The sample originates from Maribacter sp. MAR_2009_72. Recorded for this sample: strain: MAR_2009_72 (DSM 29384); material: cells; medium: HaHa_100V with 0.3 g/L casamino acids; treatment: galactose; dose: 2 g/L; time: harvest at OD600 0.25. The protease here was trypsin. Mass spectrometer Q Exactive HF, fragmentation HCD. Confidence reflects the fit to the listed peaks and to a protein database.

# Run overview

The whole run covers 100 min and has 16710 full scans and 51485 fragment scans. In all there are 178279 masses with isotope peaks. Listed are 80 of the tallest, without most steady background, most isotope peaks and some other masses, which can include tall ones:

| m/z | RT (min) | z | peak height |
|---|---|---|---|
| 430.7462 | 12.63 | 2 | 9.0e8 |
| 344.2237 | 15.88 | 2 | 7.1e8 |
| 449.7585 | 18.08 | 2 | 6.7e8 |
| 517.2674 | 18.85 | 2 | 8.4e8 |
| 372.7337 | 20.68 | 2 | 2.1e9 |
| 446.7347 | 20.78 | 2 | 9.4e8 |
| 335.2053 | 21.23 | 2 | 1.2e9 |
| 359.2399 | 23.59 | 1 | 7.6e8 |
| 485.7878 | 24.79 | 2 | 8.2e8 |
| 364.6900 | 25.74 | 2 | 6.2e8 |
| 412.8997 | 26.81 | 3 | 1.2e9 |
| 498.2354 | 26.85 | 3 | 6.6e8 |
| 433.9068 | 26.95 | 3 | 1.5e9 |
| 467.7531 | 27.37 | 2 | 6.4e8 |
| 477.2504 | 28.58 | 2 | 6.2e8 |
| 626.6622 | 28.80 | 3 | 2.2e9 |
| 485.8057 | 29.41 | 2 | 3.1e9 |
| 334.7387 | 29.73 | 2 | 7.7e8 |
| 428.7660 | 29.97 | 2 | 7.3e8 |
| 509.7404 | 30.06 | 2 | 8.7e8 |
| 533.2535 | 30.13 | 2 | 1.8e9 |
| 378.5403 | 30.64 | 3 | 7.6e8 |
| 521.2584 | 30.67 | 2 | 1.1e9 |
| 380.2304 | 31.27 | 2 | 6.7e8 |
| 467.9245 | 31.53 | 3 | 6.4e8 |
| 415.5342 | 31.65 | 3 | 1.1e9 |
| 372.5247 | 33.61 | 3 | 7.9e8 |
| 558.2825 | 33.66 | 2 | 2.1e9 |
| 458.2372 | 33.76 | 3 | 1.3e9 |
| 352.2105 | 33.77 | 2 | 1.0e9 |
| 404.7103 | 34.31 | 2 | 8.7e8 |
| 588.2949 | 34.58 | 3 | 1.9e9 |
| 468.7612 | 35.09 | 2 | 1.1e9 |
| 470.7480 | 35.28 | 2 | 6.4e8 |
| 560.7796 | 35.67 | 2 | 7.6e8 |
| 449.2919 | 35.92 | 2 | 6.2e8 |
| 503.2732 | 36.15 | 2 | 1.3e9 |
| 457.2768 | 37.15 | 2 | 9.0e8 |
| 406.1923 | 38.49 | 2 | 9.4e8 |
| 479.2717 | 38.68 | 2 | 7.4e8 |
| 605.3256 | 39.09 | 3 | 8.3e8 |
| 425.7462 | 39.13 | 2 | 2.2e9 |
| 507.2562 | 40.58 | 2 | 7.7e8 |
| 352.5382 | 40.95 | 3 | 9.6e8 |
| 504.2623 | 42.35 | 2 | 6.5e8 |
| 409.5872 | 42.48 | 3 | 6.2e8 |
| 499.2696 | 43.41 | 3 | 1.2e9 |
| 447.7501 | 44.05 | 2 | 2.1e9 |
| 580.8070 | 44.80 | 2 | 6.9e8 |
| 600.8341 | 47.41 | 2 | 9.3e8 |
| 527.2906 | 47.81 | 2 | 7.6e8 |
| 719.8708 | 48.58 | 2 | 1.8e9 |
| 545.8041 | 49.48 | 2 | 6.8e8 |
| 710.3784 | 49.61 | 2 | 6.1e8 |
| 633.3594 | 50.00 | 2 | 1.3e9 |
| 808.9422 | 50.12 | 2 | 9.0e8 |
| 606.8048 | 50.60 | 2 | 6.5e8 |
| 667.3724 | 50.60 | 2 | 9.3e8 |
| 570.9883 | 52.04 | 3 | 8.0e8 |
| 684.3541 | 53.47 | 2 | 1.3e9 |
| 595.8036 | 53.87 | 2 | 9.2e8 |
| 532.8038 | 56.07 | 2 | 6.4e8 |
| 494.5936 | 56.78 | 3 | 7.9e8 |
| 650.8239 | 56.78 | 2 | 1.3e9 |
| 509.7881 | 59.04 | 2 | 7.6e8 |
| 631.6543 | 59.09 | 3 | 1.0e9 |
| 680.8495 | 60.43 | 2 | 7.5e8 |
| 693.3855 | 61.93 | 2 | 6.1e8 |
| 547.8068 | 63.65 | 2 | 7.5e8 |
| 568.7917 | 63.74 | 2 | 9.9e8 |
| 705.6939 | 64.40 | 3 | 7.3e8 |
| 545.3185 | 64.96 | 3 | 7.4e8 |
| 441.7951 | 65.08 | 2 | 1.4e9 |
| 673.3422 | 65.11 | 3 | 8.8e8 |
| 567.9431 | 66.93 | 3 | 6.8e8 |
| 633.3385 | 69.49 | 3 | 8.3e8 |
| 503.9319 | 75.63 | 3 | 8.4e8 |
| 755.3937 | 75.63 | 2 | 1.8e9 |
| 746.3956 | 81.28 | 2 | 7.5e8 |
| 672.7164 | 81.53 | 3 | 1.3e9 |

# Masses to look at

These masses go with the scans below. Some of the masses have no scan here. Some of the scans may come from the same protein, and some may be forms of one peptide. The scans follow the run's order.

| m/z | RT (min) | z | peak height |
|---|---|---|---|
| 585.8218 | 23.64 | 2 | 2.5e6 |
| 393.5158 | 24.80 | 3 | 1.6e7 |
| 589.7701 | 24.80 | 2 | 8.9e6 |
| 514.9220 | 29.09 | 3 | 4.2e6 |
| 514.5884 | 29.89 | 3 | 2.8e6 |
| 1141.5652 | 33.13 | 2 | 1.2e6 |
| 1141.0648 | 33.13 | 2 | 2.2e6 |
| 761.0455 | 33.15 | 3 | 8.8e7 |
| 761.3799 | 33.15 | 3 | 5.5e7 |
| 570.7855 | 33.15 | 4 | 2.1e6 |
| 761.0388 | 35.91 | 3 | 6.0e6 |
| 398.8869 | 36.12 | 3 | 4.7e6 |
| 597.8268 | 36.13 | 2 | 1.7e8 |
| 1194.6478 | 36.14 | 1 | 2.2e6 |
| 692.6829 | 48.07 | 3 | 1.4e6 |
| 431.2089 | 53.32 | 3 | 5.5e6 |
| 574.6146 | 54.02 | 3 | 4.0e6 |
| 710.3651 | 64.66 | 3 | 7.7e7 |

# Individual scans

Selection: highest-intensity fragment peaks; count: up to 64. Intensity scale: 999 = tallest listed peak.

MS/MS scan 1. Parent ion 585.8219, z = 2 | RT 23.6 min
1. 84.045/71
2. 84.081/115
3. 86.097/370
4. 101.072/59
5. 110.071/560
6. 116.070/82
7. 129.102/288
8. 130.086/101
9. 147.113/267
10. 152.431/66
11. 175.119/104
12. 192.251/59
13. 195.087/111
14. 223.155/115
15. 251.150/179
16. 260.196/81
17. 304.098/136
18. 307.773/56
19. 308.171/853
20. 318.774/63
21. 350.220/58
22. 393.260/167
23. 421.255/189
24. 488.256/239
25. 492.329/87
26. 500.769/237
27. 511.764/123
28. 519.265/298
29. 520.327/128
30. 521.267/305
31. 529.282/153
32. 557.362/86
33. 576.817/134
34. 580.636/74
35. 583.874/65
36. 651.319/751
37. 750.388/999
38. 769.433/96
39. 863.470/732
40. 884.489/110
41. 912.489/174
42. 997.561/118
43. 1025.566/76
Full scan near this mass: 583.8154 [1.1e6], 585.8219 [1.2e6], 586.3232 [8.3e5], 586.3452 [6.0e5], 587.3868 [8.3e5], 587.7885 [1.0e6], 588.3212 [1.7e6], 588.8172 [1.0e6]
Peptide call: IGHLVYAGNAR (0.99)
Annotated peaks:
| m/z | ion |
|---|---|
| 750.388 | y7 |
| 308.171 | b3 |
| 651.319 | y6 |
| 863.470 | y8 |
| 110.071 | Imm-H |
| 86.097 | Imm-L/I |
| 488.256 | y5 |
| 500.769 | y9^2 |
| 421.255 | b4 |
| 251.150 | internal-HL |
| 393.260 | a4 |
| 529.282 | y10^2 |
| 576.817 | precursor-H2O^2 |
| 520.327 | b5 |
| 223.155 | internal-HL-CO |
| 195.087 | internal-GH |
| 175.119 | y1 |
| 492.329 | a5 |
| 350.220 | internal-HLV |

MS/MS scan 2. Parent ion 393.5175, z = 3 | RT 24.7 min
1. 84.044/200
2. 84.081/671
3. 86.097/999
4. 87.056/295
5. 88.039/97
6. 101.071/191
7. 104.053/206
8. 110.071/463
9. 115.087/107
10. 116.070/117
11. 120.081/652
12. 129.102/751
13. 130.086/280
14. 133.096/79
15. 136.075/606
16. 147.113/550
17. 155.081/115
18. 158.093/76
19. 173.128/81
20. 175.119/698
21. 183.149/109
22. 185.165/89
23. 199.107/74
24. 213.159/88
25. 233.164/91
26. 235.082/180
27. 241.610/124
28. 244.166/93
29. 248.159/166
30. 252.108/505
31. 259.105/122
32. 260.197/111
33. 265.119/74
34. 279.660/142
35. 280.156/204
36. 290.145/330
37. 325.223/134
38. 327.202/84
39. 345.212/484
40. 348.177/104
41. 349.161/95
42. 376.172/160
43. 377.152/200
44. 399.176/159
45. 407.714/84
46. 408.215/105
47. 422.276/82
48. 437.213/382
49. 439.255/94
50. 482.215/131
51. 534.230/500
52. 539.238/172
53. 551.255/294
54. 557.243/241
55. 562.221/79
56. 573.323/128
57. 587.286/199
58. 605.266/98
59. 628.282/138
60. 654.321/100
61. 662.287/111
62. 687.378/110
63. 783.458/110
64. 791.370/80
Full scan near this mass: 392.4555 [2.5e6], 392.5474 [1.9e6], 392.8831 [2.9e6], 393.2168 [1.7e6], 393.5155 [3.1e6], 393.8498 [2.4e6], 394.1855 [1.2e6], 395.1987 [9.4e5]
Peptide call: NHFTGANFDR (0.99)
Annotated peaks:
| m/z | ion |
|---|---|
| 175.119 | y1 |
| 120.081 | Imm-F |
| 252.108 | b2 |
| 534.230 | y4-NH3 |
| 110.071 | Imm-H |
| 437.213 | y3 |
| 290.145 | y2 |
| 87.056 | a1 |
| 551.255 | y4 |
| 557.243 | b5 |
| 235.082 | b2-NH3 |
| 539.238 | b5-H2O |
| 399.176 | b3 |
| 628.282 | b6 |
| 482.215 | b4-H2O |
| 241.610 | b4-H2O^2 |
| 662.287 | y6-NH3 |
| 605.266 | y5-NH3 |
| 88.039 | Imm-D |
| 158.093 | y1-NH3 |

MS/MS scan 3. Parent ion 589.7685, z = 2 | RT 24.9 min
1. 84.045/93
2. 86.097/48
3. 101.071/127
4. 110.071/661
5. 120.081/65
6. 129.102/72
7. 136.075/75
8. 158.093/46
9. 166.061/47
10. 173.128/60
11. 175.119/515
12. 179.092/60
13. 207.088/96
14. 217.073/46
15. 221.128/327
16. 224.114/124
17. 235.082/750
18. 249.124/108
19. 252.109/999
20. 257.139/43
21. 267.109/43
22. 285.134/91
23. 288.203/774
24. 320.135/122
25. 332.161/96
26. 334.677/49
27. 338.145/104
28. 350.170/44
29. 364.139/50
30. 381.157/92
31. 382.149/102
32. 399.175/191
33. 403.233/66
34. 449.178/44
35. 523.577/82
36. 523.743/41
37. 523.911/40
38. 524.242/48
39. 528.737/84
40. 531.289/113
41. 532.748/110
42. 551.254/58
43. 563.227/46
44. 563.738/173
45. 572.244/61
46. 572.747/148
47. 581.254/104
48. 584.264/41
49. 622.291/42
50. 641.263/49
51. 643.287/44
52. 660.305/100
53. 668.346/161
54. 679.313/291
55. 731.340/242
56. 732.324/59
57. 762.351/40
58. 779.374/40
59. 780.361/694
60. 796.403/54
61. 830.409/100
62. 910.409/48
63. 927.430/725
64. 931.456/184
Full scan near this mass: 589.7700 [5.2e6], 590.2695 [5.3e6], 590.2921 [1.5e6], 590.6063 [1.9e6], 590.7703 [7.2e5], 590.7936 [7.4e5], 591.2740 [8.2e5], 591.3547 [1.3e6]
Same neutral mass as scan 2, at another charge and at about the same time. Shared peaks include scan 2's b2, b3, y1 and y4.
Peptide call: NHFTGANFDR (0.99)
Annotated peaks:
| m/z | ion |
|---|---|
| 252.109 | b2 |
| 235.082 | b2-NH3 |
| 927.430 | y8 |
| 780.361 | y7 |
| 110.071 | Imm-H |
| 175.119 | y1 |
| 679.313 | y6 |
| 399.175 | b3 |
| 224.114 | a2 |
| 532.748 | y9^2 |
| 581.254 | precursor-NH3^2 |
| 382.149 | b3-NH3 |
| 285.134 | internal-HF |
| 120.081 | Imm-F |
| 551.254 | y4 |
| 910.409 | y8-NH3 |
| 524.242 | y9-H2O^2 iso1 |
| 158.093 | y1-NH3 |
| 257.139 | internal-HF-CO |
| 622.291 | y5 |
| 523.743 | y9-H2O^2 |
| 762.351 | y7-H2O |
Looks chimeric with: TFTVAQENNR, charge 2, m/z 590.29; its peaks: b2 249.124, b3 350.170, y5 660.305, y6 731.340, y7 830.409, y8 931.456

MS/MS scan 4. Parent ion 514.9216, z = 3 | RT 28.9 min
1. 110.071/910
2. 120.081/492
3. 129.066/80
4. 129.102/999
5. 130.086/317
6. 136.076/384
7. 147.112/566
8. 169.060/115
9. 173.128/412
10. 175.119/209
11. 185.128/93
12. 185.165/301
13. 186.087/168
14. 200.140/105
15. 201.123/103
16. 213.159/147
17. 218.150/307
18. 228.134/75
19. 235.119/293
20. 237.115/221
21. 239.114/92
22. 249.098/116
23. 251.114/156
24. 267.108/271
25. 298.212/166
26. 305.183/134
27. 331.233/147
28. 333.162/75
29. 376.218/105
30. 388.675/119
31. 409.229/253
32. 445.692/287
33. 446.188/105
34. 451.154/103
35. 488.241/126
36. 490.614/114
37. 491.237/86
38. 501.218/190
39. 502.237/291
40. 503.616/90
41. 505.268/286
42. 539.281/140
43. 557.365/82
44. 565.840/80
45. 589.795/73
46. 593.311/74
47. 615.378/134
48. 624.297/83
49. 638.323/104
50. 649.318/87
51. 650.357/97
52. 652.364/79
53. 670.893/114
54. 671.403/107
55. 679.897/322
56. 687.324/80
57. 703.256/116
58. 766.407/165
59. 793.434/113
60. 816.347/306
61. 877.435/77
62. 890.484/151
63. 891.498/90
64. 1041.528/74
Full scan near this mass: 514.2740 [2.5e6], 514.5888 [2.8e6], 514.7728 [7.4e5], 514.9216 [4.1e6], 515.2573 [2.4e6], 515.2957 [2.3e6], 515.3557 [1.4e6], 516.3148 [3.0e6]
Peptide call: HEPHFQNLYASAK at M+1 (0.99)
Annotated peaks:
| m/z | ion |
|---|---|
| 129.102 | y1-H2O |
| 110.071 | Imm-H |
| 147.112 | y1 |
| 120.081 | Imm-F |
| 136.076 | Imm-Y |
| 130.086 | y1-NH3 |
| 218.150 | y2 |
| 235.119 | internal-PH |
| 502.237 | b8^2 |
| 445.692 | b7^2 |
| 267.108 | b2 |
| 501.218 | b4 |
| 766.407 | y7 |
| 251.114 | b4^2 |
| 539.281 | y5 |
| 305.183 | y3 |
| 388.675 | b6^2 |
| 249.098 | b2-H2O |
| 200.140 | y2-H2O |
| 376.218 | y4 |
| 638.323 | y11^2 |
| 201.123 | y2-NH3 |
| 239.114 | a2 |
| 652.364 | y6 |
| 877.435 | y8-NH3 |
| 228.134 | internal-NL |
| 1041.528 | y9 |
| 589.795 | y10^2 |

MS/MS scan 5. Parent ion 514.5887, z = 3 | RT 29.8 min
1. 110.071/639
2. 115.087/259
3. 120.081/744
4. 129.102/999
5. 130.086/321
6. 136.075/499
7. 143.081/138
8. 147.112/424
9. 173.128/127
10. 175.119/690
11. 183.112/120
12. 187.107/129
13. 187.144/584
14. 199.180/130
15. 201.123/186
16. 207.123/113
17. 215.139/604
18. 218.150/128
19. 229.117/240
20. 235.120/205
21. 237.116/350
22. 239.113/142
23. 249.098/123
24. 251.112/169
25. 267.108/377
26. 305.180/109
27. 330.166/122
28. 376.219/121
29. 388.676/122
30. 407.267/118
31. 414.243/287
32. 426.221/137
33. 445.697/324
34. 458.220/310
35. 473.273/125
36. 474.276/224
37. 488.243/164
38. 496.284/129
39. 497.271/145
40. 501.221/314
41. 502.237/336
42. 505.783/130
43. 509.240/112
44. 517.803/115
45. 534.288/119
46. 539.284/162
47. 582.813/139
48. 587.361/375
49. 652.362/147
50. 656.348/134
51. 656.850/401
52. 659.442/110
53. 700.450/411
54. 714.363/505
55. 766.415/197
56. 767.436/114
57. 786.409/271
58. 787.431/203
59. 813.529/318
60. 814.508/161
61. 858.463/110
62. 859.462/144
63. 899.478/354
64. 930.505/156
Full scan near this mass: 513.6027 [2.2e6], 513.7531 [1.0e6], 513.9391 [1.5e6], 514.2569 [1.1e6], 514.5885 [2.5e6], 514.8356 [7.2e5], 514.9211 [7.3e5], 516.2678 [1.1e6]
Peptide call: HEPHFQNLYASAK (0.99)
Annotated peaks:
| m/z | ion |
|---|---|
| 129.102 | y1-H2O |
| 120.081 | Imm-F |
| 110.071 | Imm-H |
| 136.075 | Imm-Y |
| 147.112 | y1 |
| 267.108 | b2 |
| 502.237 | b8^2 |
| 445.697 | b7^2 |
| 130.086 | y1-NH3 |
| 501.221 | b4 |
| 766.415 | y7 |
| 201.123 | y2-NH3 |
| 251.112 | b4^2 |
| 539.284 | y5 |
| 652.362 | y6 |
| 239.113 | a2 |
| 218.150 | y2 |
| 249.098 | b2-H2O |
| 388.676 | b6^2 |
| 376.219 | y4 |
| 305.180 | y3 |

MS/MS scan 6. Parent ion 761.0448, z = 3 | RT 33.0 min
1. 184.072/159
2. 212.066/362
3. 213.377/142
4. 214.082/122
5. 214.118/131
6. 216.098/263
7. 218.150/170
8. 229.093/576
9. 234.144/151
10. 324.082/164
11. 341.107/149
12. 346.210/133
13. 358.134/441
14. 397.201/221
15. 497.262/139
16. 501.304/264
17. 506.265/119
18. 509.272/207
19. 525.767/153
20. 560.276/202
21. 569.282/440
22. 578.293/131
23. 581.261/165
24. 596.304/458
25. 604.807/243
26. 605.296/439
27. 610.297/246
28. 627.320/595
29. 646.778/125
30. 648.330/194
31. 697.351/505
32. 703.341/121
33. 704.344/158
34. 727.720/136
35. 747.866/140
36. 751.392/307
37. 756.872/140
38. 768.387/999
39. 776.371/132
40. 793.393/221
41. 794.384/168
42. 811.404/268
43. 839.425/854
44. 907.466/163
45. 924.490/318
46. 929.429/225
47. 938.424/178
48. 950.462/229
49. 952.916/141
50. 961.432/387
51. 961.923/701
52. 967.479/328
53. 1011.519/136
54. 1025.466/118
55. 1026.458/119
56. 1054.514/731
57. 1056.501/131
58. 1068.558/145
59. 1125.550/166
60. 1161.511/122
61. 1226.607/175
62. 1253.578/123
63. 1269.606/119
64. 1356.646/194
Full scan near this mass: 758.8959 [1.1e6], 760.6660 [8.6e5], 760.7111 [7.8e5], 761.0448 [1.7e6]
Peptide call: QAGRVDPSLSGSASQAATSYQAK at M+1 (0.99)
Annotated peaks:
| m/z | ion |
|---|---|
| 768.387 | y7 |
| 839.425 | y8 |
| 1054.514 | y10 |
| 627.320 | b6 |
| 697.351 | y6 |
| 596.304 | y5 |
| 569.282 | b12-H2O^2 |
| 605.296 | b13-NH3^2 |
| 967.479 | y9 |
| 924.490 | b9 |
| 811.404 | b8 |
| 216.098 | internal-SQ |
| 610.297 | b6-NH3 |
| 604.807 | b13-H2O^2 |
| 950.462 | y9-NH3 |
| 793.393 | b8-H2O |
| 397.201 | b8-H2O^2 |
| 509.272 | y4 |
| 1356.646 | y14 |
| 1226.607 | b13 |
| 218.150 | y2 |
| 794.384 | b8-NH3 |
| 1125.550 | y11 |
| 907.466 | b9-NH3 |
| 525.767 | b11-H2O^2 |
| 756.872 | b16^2 |
| 747.866 | b16-H2O^2 |
| 497.262 | b10-H2O^2 |
| 1011.519 | b10 |
| 346.210 | y3 |
| 578.293 | b12^2 |
| 506.265 | b10^2 |
| 1269.606 | y13 |

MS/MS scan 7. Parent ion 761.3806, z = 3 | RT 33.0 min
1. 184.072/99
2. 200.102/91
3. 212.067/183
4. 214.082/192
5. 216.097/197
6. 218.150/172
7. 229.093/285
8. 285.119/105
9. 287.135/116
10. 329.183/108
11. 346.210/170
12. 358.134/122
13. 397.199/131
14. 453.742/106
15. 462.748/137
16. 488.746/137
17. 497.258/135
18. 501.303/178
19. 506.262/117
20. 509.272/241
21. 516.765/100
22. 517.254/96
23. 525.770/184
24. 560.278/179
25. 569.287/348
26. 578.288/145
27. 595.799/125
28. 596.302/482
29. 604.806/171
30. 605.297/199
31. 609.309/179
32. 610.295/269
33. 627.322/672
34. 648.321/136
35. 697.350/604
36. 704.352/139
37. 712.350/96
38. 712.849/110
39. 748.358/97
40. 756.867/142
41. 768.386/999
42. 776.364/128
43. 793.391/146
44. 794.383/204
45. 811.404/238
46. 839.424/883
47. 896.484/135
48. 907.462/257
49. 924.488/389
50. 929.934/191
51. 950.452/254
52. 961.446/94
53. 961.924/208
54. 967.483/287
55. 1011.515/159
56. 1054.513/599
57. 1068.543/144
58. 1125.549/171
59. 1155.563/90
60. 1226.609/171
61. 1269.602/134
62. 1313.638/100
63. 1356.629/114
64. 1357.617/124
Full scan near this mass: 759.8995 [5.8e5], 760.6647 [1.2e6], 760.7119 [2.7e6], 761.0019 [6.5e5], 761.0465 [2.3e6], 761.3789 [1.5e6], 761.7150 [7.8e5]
Peptide call: QAGRVDPSLSGSASQAATSYQAK at M+2 (0.99)
Annotated peaks:
| m/z | ion |
|---|---|
| 768.386 | y7 |
| 839.424 | y8 |
| 627.322 | b6 |
| 697.350 | y6 |
| 1054.513 | y10 |
| 596.302 | y5 |
| 924.488 | b9 |
| 569.287 | b12-H2O^2 |
| 967.483 | y9 |
| 610.295 | b6-NH3 |
| 907.462 | b9-NH3 |
| 950.452 | y9-NH3 |
| 509.272 | y4 |
| 811.404 | b8 |
| 794.383 | b8-NH3 |
| 605.297 | b13-NH3^2 |
| 216.097 | internal-SQ |
| 525.770 | b11-H2O^2 |
| 609.309 | b6-H2O |
| 218.150 | y2 |
| 1125.549 | y11 |
| 604.806 | b13-H2O^2 |
| 1226.609 | b13 |
| 346.210 | y3 |
| 1011.515 | b10 |
| 793.391 | b8-H2O |
| 578.288 | b12^2 |
| 1068.543 | b11 |
| 756.867 | b16^2 |
| 462.748 | b9^2 |
| 648.321 | b14-H2O^2 |
| 497.258 | b10-H2O^2 |
| 1269.602 | y13 |
| 397.199 | b8-H2O^2 |
| 506.262 | b10^2 |
| 287.135 | internal-ASQ |
| 1356.629 | y14 |
| 712.849 | b15-H2O^2 iso1 |
| 329.183 | y3-NH3 |
| 453.742 | b9-H2O^2 |
| 1313.638 | b14 |
| 748.358 | b16-NH3^2 |
| 712.350 | b15-H2O^2 |
| 200.102 | b2 |
| 1155.563 | b12 |

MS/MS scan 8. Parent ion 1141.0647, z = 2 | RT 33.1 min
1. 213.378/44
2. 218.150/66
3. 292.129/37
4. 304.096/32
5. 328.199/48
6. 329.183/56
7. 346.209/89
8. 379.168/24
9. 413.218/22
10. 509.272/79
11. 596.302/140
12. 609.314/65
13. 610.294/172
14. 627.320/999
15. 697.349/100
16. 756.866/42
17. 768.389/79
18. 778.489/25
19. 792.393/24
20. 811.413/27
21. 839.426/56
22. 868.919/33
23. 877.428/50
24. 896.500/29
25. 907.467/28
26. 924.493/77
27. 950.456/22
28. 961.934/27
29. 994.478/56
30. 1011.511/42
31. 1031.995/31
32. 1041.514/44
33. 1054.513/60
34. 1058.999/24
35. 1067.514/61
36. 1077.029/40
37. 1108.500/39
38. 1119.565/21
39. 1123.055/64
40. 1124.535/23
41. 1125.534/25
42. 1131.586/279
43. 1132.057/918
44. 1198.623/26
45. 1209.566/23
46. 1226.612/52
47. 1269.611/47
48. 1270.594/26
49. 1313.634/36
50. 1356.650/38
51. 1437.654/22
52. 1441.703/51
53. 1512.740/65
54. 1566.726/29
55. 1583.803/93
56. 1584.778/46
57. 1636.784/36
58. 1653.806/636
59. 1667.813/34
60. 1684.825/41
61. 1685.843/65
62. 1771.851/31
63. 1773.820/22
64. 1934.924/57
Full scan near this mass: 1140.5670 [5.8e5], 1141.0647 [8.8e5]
Peptide call: QAGRVDPSLSGSASQAATSYQAK at M+1 (0.99)
Annotated peaks:
| m/z | ion |
|---|---|
| 627.320 | b6 |
| 1132.057 | precursor-NH3^2 |
| 1653.806 | y17 |
| 610.294 | b6-NH3 |
| 596.302 | y5 |
| 697.349 | y6 |
| 346.209 | y3 |
| 509.272 | y4 |
| 768.389 | y7 |
| 924.493 | b9 |
| 218.150 | y2 |
| 1512.740 | b16 |
| 609.314 | b6-H2O |
| 1067.514 | b22^2 |
| 1054.513 | y10 |
| 1934.924 | b20 |
| 839.426 | y8 |
| 329.183 | y3-NH3 |
| 1226.612 | b13 |
| 1441.703 | b15 |
| 877.428 | b19-H2O^2 |
| 328.199 | y3-H2O |
| 1269.611 | y13 |
| 756.866 | b16^2 |
| 1011.511 | b10 |
| 1684.825 | b18 |
| 1356.650 | y14 |
| 292.129 | internal-YQ |
| 1313.634 | b14 |
| 1636.784 | y17-NH3 |
| 1667.813 | b18-NH3 |
| 1771.851 | b19 |
| 1031.995 | b21^2 |
| 896.500 | a9 |
| 907.467 | b9-NH3 |
| 811.413 | b8 |
| 1198.623 | a13 |
| 1058.999 | b22-NH3^2 |
| 792.393 | b17^2 |
| 950.456 | y9-NH3 |

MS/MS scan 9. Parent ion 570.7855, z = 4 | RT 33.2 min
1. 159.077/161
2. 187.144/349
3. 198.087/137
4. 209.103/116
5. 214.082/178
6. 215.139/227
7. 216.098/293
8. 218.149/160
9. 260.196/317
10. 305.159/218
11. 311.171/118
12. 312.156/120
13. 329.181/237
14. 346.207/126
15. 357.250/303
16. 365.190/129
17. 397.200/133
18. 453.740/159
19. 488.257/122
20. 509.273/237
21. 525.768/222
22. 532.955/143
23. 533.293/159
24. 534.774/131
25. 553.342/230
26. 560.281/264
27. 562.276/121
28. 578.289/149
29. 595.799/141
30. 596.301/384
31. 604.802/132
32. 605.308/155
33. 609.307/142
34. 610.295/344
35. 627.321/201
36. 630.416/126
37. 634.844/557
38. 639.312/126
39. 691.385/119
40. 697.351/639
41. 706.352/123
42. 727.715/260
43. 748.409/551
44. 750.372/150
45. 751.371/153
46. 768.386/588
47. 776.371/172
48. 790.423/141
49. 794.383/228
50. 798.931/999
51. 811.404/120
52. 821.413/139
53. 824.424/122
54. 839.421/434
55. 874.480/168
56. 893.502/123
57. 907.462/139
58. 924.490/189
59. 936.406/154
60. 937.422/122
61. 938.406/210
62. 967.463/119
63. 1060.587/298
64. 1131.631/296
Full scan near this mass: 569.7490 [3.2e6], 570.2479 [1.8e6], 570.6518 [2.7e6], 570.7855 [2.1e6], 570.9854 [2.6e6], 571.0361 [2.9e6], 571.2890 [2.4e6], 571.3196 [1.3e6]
Peptide call: QAGRVDPSLSGSASQAATSYQAK (0.99)
Annotated peaks:
| m/z | ion |
|---|---|
| 697.351 | y6 |
| 768.386 | y7 |
| 839.421 | y8 |
| 596.301 | y5 |
| 610.295 | b6-NH3 |
| 216.098 | internal-SQ |
| 509.273 | y4 |
| 329.181 | y3-NH3 |
| 794.383 | b8-NH3 |
| 525.768 | b11-H2O^2 |
| 305.159 | b6-H2O^2 |
| 627.321 | b6 |
| 924.490 | b9 |
| 159.077 | internal-SA |
| 218.149 | y2 |
| 453.740 | b9-H2O^2 |
| 605.308 | b13-H2O^2 iso1 |
| 750.372 | y7-H2O |
| 578.289 | b12^2 |
| 609.307 | b6-H2O |
| 821.413 | y8-H2O |
| 907.462 | b9-NH3 |
| 198.087 | internal-SQ-H2O |
| 397.200 | b8-H2O^2 |
| 604.802 | b13-H2O^2 |
| 534.774 | b11^2 |
| 346.207 | y3 |
| 312.156 | internal-VDP |
| 811.404 | b8 |

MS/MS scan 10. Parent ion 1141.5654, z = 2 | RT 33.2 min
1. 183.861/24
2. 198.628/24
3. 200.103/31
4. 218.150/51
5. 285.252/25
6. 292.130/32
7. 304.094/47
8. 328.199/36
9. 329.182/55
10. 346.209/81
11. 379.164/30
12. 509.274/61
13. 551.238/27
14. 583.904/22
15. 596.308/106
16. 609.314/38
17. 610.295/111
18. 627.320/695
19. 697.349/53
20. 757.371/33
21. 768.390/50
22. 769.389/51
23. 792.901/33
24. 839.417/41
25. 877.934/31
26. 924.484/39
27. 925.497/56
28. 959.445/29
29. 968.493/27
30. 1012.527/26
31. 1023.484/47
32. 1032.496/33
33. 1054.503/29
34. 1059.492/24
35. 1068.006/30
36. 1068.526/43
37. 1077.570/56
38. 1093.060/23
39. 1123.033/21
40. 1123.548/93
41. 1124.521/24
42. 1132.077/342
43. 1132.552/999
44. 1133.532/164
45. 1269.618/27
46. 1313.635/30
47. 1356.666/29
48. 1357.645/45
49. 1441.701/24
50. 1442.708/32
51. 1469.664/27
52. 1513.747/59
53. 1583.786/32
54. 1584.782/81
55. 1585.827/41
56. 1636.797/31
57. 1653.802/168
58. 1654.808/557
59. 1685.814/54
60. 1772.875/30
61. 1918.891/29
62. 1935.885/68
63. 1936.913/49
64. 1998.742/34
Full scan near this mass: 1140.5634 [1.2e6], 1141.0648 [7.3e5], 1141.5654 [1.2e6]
Peptide call: QAGRVDPSLSGSASQ(deam)AATSYQAK at M+1 (0.65); else QAGRVDPSLSGSASQAATSYQAK at M+2 (0.20)
A deamidated peptide is hard to tell from a heavier isotope of the unmodified one.
Annotated peaks (top candidate):
| m/z | ion |
|---|---|
| 1132.552 | precursor-NH3^2 |
| 627.320 | b6 |
| 1654.808 | y17 |
| 610.295 | b6-NH3 |
| 596.308 | y5 |
| 1584.782 | b17 |
| 346.209 | y3 |
| 1935.885 | b20 |
| 509.274 | y4 |
| 1513.747 | b16 |
| 329.182 | y3-NH3 |
| 1685.814 | b18 |
| 697.349 | y6 |
| 769.389 | y7 iso1 |
| 218.150 | y2 |
| 768.390 | y7 |
| 1023.484 | b21-H2O^2 |
| 1357.645 | y14 |
| 1068.526 | b11 |
| 839.417 | y8 |
| 924.484 | b9 |
| 609.314 | b6-H2O |
| 328.199 | y3-H2O |
| 757.371 | b16^2 |
| 1032.496 | b21^2 |
| 1442.708 | b15 |
| 292.130 | internal-YQ |
| 1636.797 | y17-H2O |
| 200.103 | b2 |
| 877.934 | b19-H2O^2 |
| 1068.006 | b22^2 |
| 1772.875 | b19 |
| 1313.635 | b14 |
| 379.164 | internal-SYQ |
| 1918.891 | b20-NH3 |
| 959.445 | b20-H2O^2 |
| 1059.492 | b22-NH3^2 |

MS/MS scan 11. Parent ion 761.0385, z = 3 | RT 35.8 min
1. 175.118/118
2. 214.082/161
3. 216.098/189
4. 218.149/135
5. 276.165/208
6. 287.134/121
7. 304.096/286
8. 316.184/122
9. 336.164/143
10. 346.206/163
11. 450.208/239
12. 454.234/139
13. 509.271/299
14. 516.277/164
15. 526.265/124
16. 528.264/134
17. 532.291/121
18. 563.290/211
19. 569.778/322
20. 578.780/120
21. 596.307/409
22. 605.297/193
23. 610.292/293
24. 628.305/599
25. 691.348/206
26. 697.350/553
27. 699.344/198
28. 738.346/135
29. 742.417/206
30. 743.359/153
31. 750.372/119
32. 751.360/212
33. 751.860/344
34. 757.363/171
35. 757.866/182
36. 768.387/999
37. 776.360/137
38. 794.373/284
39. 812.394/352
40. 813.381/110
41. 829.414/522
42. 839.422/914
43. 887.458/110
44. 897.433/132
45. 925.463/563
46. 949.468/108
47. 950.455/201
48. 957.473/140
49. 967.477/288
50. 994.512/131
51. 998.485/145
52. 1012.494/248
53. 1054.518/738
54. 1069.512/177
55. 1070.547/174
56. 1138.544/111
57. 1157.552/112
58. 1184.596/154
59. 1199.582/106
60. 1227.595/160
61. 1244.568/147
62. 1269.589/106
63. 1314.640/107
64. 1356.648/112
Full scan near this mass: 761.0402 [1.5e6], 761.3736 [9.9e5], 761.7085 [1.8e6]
Against scan 9, this peptide measures about 0.98 Da heavier. The peaks in common include that scan's y2, y3, y4, y5, y6, y7 and y8. Shifted by that mass, divided by the ion's charge: that scan's b6 to 628.305, b8 to 812.394, b9 to 925.463, b12^2 to 578.780.
Peptide call: Q(deam)AGRVDPSLSGSASQAATSYQAK (0.98)
Annotated peaks:
| m/z | ion |
|---|---|
| 768.387 | y7 |
| 839.422 | y8 |
| 1054.518 | y10 |
| 628.305 | b6 |
| 925.463 | b9 |
| 697.350 | y6 |
| 596.307 | y5 |
| 812.394 | b8 |
| 569.778 | b12-H2O^2 |
| 509.271 | y4 |
| 610.292 | b6-H2O |
| 967.477 | y9 |
| 794.373 | b8-H2O |
| 1012.494 | b10 |
| 751.360 | y7-NH3 |
| 563.290 | y11^2 |
| 950.455 | y9-NH3 |
| 605.297 | b13-H2O^2 |
| 216.098 | internal-SQ |
| 757.866 | b16^2 iso1 |
| 1069.512 | b11 |
| 757.363 | b16^2 |
| 346.206 | y3 |
| 1227.595 | b13 |
| 454.234 | b9-H2O^2 |
| 218.149 | y2 |
| 994.512 | b10-H2O |
| 526.265 | b11-H2O^2 |
| 287.134 | internal-ASQ |
| 578.780 | b12^2 |
| 750.372 | y7-H2O |
| 1356.648 | y14 |
| 1138.544 | b12-H2O |
| 949.468 | y9-H2O |
| 1314.640 | b14 |
| 1269.589 | y13 |

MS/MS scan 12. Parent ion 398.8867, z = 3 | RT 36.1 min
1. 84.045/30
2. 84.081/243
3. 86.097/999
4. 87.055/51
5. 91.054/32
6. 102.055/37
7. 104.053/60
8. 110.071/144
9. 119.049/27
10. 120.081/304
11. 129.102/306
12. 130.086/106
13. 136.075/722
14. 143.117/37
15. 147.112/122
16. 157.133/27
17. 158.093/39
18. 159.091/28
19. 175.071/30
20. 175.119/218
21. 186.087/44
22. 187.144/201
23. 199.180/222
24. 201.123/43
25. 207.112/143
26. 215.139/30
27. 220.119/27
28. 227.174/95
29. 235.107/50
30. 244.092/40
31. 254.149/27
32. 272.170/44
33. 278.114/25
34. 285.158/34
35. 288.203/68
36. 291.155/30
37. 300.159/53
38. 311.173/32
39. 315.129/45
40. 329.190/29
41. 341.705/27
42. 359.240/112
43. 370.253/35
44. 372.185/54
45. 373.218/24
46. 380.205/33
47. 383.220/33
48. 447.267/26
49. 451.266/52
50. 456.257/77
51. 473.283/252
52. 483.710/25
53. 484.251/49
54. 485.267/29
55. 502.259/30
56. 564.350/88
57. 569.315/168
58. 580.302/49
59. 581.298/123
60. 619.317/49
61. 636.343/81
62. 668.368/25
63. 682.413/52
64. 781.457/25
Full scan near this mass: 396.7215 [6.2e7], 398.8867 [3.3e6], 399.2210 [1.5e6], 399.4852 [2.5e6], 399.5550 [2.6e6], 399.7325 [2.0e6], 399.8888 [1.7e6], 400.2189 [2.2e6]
Peptide call: IISSSAYNALR (0.99)
Annotated peaks:
| m/z | ion |
|---|---|
| 86.097 | Imm-L/I |
| 136.075 | Imm-Y |
| 473.283 | y4 |
| 199.180 | a2 |
| 175.119 | y1 |
| 207.112 | internal-AY-CO |
| 359.240 | y3 |
| 227.174 | b2 |
| 636.343 | y5 |
| 456.257 | y4-NH3 |
| 288.203 | y2 |
| 87.055 | Imm-N |
| 235.107 | internal-AY |
| 619.317 | y5-NH3 |
| 186.087 | internal-NA |
| 201.123 | internal-IS |
| 158.093 | y1-NH3 |
| 175.071 | internal-SS |
| 278.114 | internal-YN |

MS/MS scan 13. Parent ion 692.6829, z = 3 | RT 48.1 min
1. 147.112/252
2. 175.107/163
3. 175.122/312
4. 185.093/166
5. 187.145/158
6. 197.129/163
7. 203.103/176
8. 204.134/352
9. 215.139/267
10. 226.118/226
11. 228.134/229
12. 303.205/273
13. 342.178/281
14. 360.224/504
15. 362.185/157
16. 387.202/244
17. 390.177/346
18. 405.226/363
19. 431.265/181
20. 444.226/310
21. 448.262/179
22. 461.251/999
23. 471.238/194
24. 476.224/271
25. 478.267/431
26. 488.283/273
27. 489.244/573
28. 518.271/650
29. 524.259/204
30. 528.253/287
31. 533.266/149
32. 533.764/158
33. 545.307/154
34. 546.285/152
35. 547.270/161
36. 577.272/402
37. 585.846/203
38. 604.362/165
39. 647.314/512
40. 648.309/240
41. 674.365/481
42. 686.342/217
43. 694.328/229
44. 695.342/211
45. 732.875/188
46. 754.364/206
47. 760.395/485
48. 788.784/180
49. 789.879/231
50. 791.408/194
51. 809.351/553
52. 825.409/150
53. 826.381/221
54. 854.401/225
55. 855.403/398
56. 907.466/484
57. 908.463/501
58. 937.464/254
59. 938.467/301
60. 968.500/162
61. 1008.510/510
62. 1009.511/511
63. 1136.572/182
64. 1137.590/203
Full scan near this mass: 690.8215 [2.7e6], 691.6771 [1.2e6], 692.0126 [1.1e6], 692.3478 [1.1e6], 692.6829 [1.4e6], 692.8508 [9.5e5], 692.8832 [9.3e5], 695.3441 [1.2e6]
Peptide call: RFGDAFDKQTFLETNQR at M+3 (0.99)
Annotated peaks:
| m/z | ion |
|---|---|
| 518.271 | y4 |
| 809.351 | b7 |
| 647.314 | y5 |
| 1009.511 | y8 iso1 |
| 1008.510 | y8 |
| 908.463 | y7 iso1 |
| 760.395 | y6 |
| 907.466 | y7 |
| 175.122 | y1 |
| 938.467 | b8 iso1 |
| 476.224 | b4 |
| 937.464 | b8 |
| 648.309 | b11-H2O^2 |
| 694.328 | b6 |
| 524.259 | b9-H2O^2 |
| 1136.572 | y9 |
| 547.270 | b5 |
| 533.764 | b9^2 iso1 |
| 533.266 | b9^2 |

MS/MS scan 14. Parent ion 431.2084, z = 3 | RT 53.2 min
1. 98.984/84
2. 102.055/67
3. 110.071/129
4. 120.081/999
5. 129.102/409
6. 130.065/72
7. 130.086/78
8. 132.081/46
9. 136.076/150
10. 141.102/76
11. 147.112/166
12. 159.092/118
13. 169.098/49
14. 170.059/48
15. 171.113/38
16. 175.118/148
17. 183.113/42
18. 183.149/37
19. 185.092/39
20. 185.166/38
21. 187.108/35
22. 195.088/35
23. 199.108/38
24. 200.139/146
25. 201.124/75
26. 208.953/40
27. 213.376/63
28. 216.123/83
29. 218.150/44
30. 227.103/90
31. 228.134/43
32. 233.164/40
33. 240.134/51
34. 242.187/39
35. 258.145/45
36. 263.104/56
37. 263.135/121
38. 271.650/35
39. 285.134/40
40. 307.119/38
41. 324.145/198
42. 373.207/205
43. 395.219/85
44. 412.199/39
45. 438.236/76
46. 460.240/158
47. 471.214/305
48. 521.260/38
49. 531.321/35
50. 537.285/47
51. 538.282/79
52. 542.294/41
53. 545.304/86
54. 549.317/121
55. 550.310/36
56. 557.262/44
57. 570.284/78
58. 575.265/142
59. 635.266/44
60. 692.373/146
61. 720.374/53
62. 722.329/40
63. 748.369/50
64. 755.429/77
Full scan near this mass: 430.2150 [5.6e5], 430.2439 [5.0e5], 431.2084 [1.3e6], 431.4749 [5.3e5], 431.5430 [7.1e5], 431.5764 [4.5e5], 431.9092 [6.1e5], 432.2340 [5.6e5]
Peptide call: WHFVFDSPEK (0.99)
Annotated peaks:
| m/z | ion |
|---|---|
| 120.081 | Imm-F |
| 129.102 | y1-H2O |
| 471.214 | b3 |
| 373.207 | y3 |
| 324.145 | b2 |
| 147.112 | y1 |
| 460.240 | y4 |
| 575.265 | y5 |
| 110.071 | Imm-H |
| 159.092 | Imm-W |
| 227.103 | b3-H2O^2 |
| 570.284 | b4 |
| 130.086 | y1-NH3 |
| 130.065 | y2-NH3^2 |
| 102.055 | Imm-E |
| 263.104 | internal-FD |
| 258.145 | y2-H2O |
| 557.262 | y5-H2O |
| 285.134 | internal-HF |
| 722.329 | y6 |
| 185.092 | internal-SP |
| 187.108 | y3^2 |

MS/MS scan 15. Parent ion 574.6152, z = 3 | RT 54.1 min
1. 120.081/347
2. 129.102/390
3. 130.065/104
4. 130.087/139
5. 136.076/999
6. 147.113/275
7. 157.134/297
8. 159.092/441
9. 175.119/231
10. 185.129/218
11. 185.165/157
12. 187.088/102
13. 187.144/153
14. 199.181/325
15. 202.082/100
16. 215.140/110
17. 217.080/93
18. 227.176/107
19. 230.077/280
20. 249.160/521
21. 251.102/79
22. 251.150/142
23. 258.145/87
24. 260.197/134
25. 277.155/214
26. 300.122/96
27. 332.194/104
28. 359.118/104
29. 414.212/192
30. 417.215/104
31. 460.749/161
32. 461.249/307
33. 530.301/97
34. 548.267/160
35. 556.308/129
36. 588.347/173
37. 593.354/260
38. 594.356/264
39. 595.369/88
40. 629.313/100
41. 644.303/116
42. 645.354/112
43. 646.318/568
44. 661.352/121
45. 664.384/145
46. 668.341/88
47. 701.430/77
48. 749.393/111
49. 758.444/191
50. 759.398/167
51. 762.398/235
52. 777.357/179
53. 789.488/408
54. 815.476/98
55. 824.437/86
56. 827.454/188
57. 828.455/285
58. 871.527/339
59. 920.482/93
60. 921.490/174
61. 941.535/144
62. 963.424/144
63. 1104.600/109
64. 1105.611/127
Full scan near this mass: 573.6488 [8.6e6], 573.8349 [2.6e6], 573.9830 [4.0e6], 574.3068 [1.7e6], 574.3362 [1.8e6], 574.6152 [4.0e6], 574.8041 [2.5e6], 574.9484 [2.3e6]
Peptide call: LHYFSEWIANNAEK (0.90)
Annotated peaks:
| m/z | ion |
|---|---|
| 136.076 | Imm-Y |
| 646.318 | y6 |
| 159.092 | Imm-W |
| 129.102 | y1-H2O |
| 120.081 | Imm-F |
| 147.113 | y1 |
| 414.212 | b3 |
| 777.357 | b6 |
| 759.398 | y7 |
| 963.424 | b7 |
| 251.150 | b2 |
| 130.087 | y1-NH3 |
| 258.145 | y2-H2O |

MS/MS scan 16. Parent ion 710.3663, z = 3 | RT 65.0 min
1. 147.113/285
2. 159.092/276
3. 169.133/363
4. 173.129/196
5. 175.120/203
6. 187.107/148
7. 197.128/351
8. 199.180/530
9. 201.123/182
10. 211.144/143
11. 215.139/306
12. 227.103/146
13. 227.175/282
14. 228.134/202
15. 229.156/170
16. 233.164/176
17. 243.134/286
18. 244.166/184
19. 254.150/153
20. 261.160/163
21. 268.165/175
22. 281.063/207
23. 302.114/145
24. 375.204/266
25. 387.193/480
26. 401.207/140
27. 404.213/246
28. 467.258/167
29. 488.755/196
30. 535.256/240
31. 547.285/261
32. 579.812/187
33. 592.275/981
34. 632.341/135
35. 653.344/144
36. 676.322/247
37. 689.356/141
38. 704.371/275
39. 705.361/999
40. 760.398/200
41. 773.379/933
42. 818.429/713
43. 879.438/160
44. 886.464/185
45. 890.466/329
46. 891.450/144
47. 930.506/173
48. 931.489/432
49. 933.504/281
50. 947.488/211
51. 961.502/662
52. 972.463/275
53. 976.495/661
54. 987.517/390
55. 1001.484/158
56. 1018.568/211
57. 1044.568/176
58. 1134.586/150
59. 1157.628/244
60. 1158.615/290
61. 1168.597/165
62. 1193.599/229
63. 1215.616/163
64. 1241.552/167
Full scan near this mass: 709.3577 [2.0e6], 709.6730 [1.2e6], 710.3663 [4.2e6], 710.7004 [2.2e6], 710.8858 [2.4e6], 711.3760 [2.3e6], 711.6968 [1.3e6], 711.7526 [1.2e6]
Peptide call: unknown

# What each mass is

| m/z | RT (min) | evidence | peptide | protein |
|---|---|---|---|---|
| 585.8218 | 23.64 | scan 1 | IGHLVYAGNAR | - |
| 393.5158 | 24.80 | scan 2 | NHFTGANFDR | - |
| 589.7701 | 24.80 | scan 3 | NHFTGANFDR | - |
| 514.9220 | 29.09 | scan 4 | HEPHFQNLYASAK at M+1 | - |
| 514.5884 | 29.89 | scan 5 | HEPHFQNLYASAK | - |
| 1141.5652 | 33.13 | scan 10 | QAGRVDPSLSGSASQ(deam)AATSYQAK at M+1 (uncertain) | - |
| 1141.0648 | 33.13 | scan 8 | QAGRVDPSLSGSASQAATSYQAK at M+1 | - |
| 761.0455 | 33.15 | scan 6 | QAGRVDPSLSGSASQAATSYQAK at M+1 | - |
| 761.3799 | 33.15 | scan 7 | QAGRVDPSLSGSASQAATSYQAK at M+2 | - |
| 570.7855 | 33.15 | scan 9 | QAGRVDPSLSGSASQAATSYQAK | - |
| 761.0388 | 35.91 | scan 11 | Q(deam)AGRVDPSLSGSASQAATSYQAK | - |
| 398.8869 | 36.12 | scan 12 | IISSSAYNALR | - |
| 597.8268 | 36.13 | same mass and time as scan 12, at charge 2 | IISSSAYNALR | - |
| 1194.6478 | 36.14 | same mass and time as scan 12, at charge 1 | IISSSAYNALR | - |
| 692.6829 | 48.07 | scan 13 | RFGDAFDKQTFLETNQR at M+3 | - |
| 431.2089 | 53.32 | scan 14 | WHFVFDSPEK | - |
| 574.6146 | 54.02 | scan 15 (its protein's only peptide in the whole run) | LHYFSEWIANNAEK | DUF1460 domain-containing protein (A0ABY0UW79) (rests on one peptide) |
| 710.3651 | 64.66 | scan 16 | unknown | - |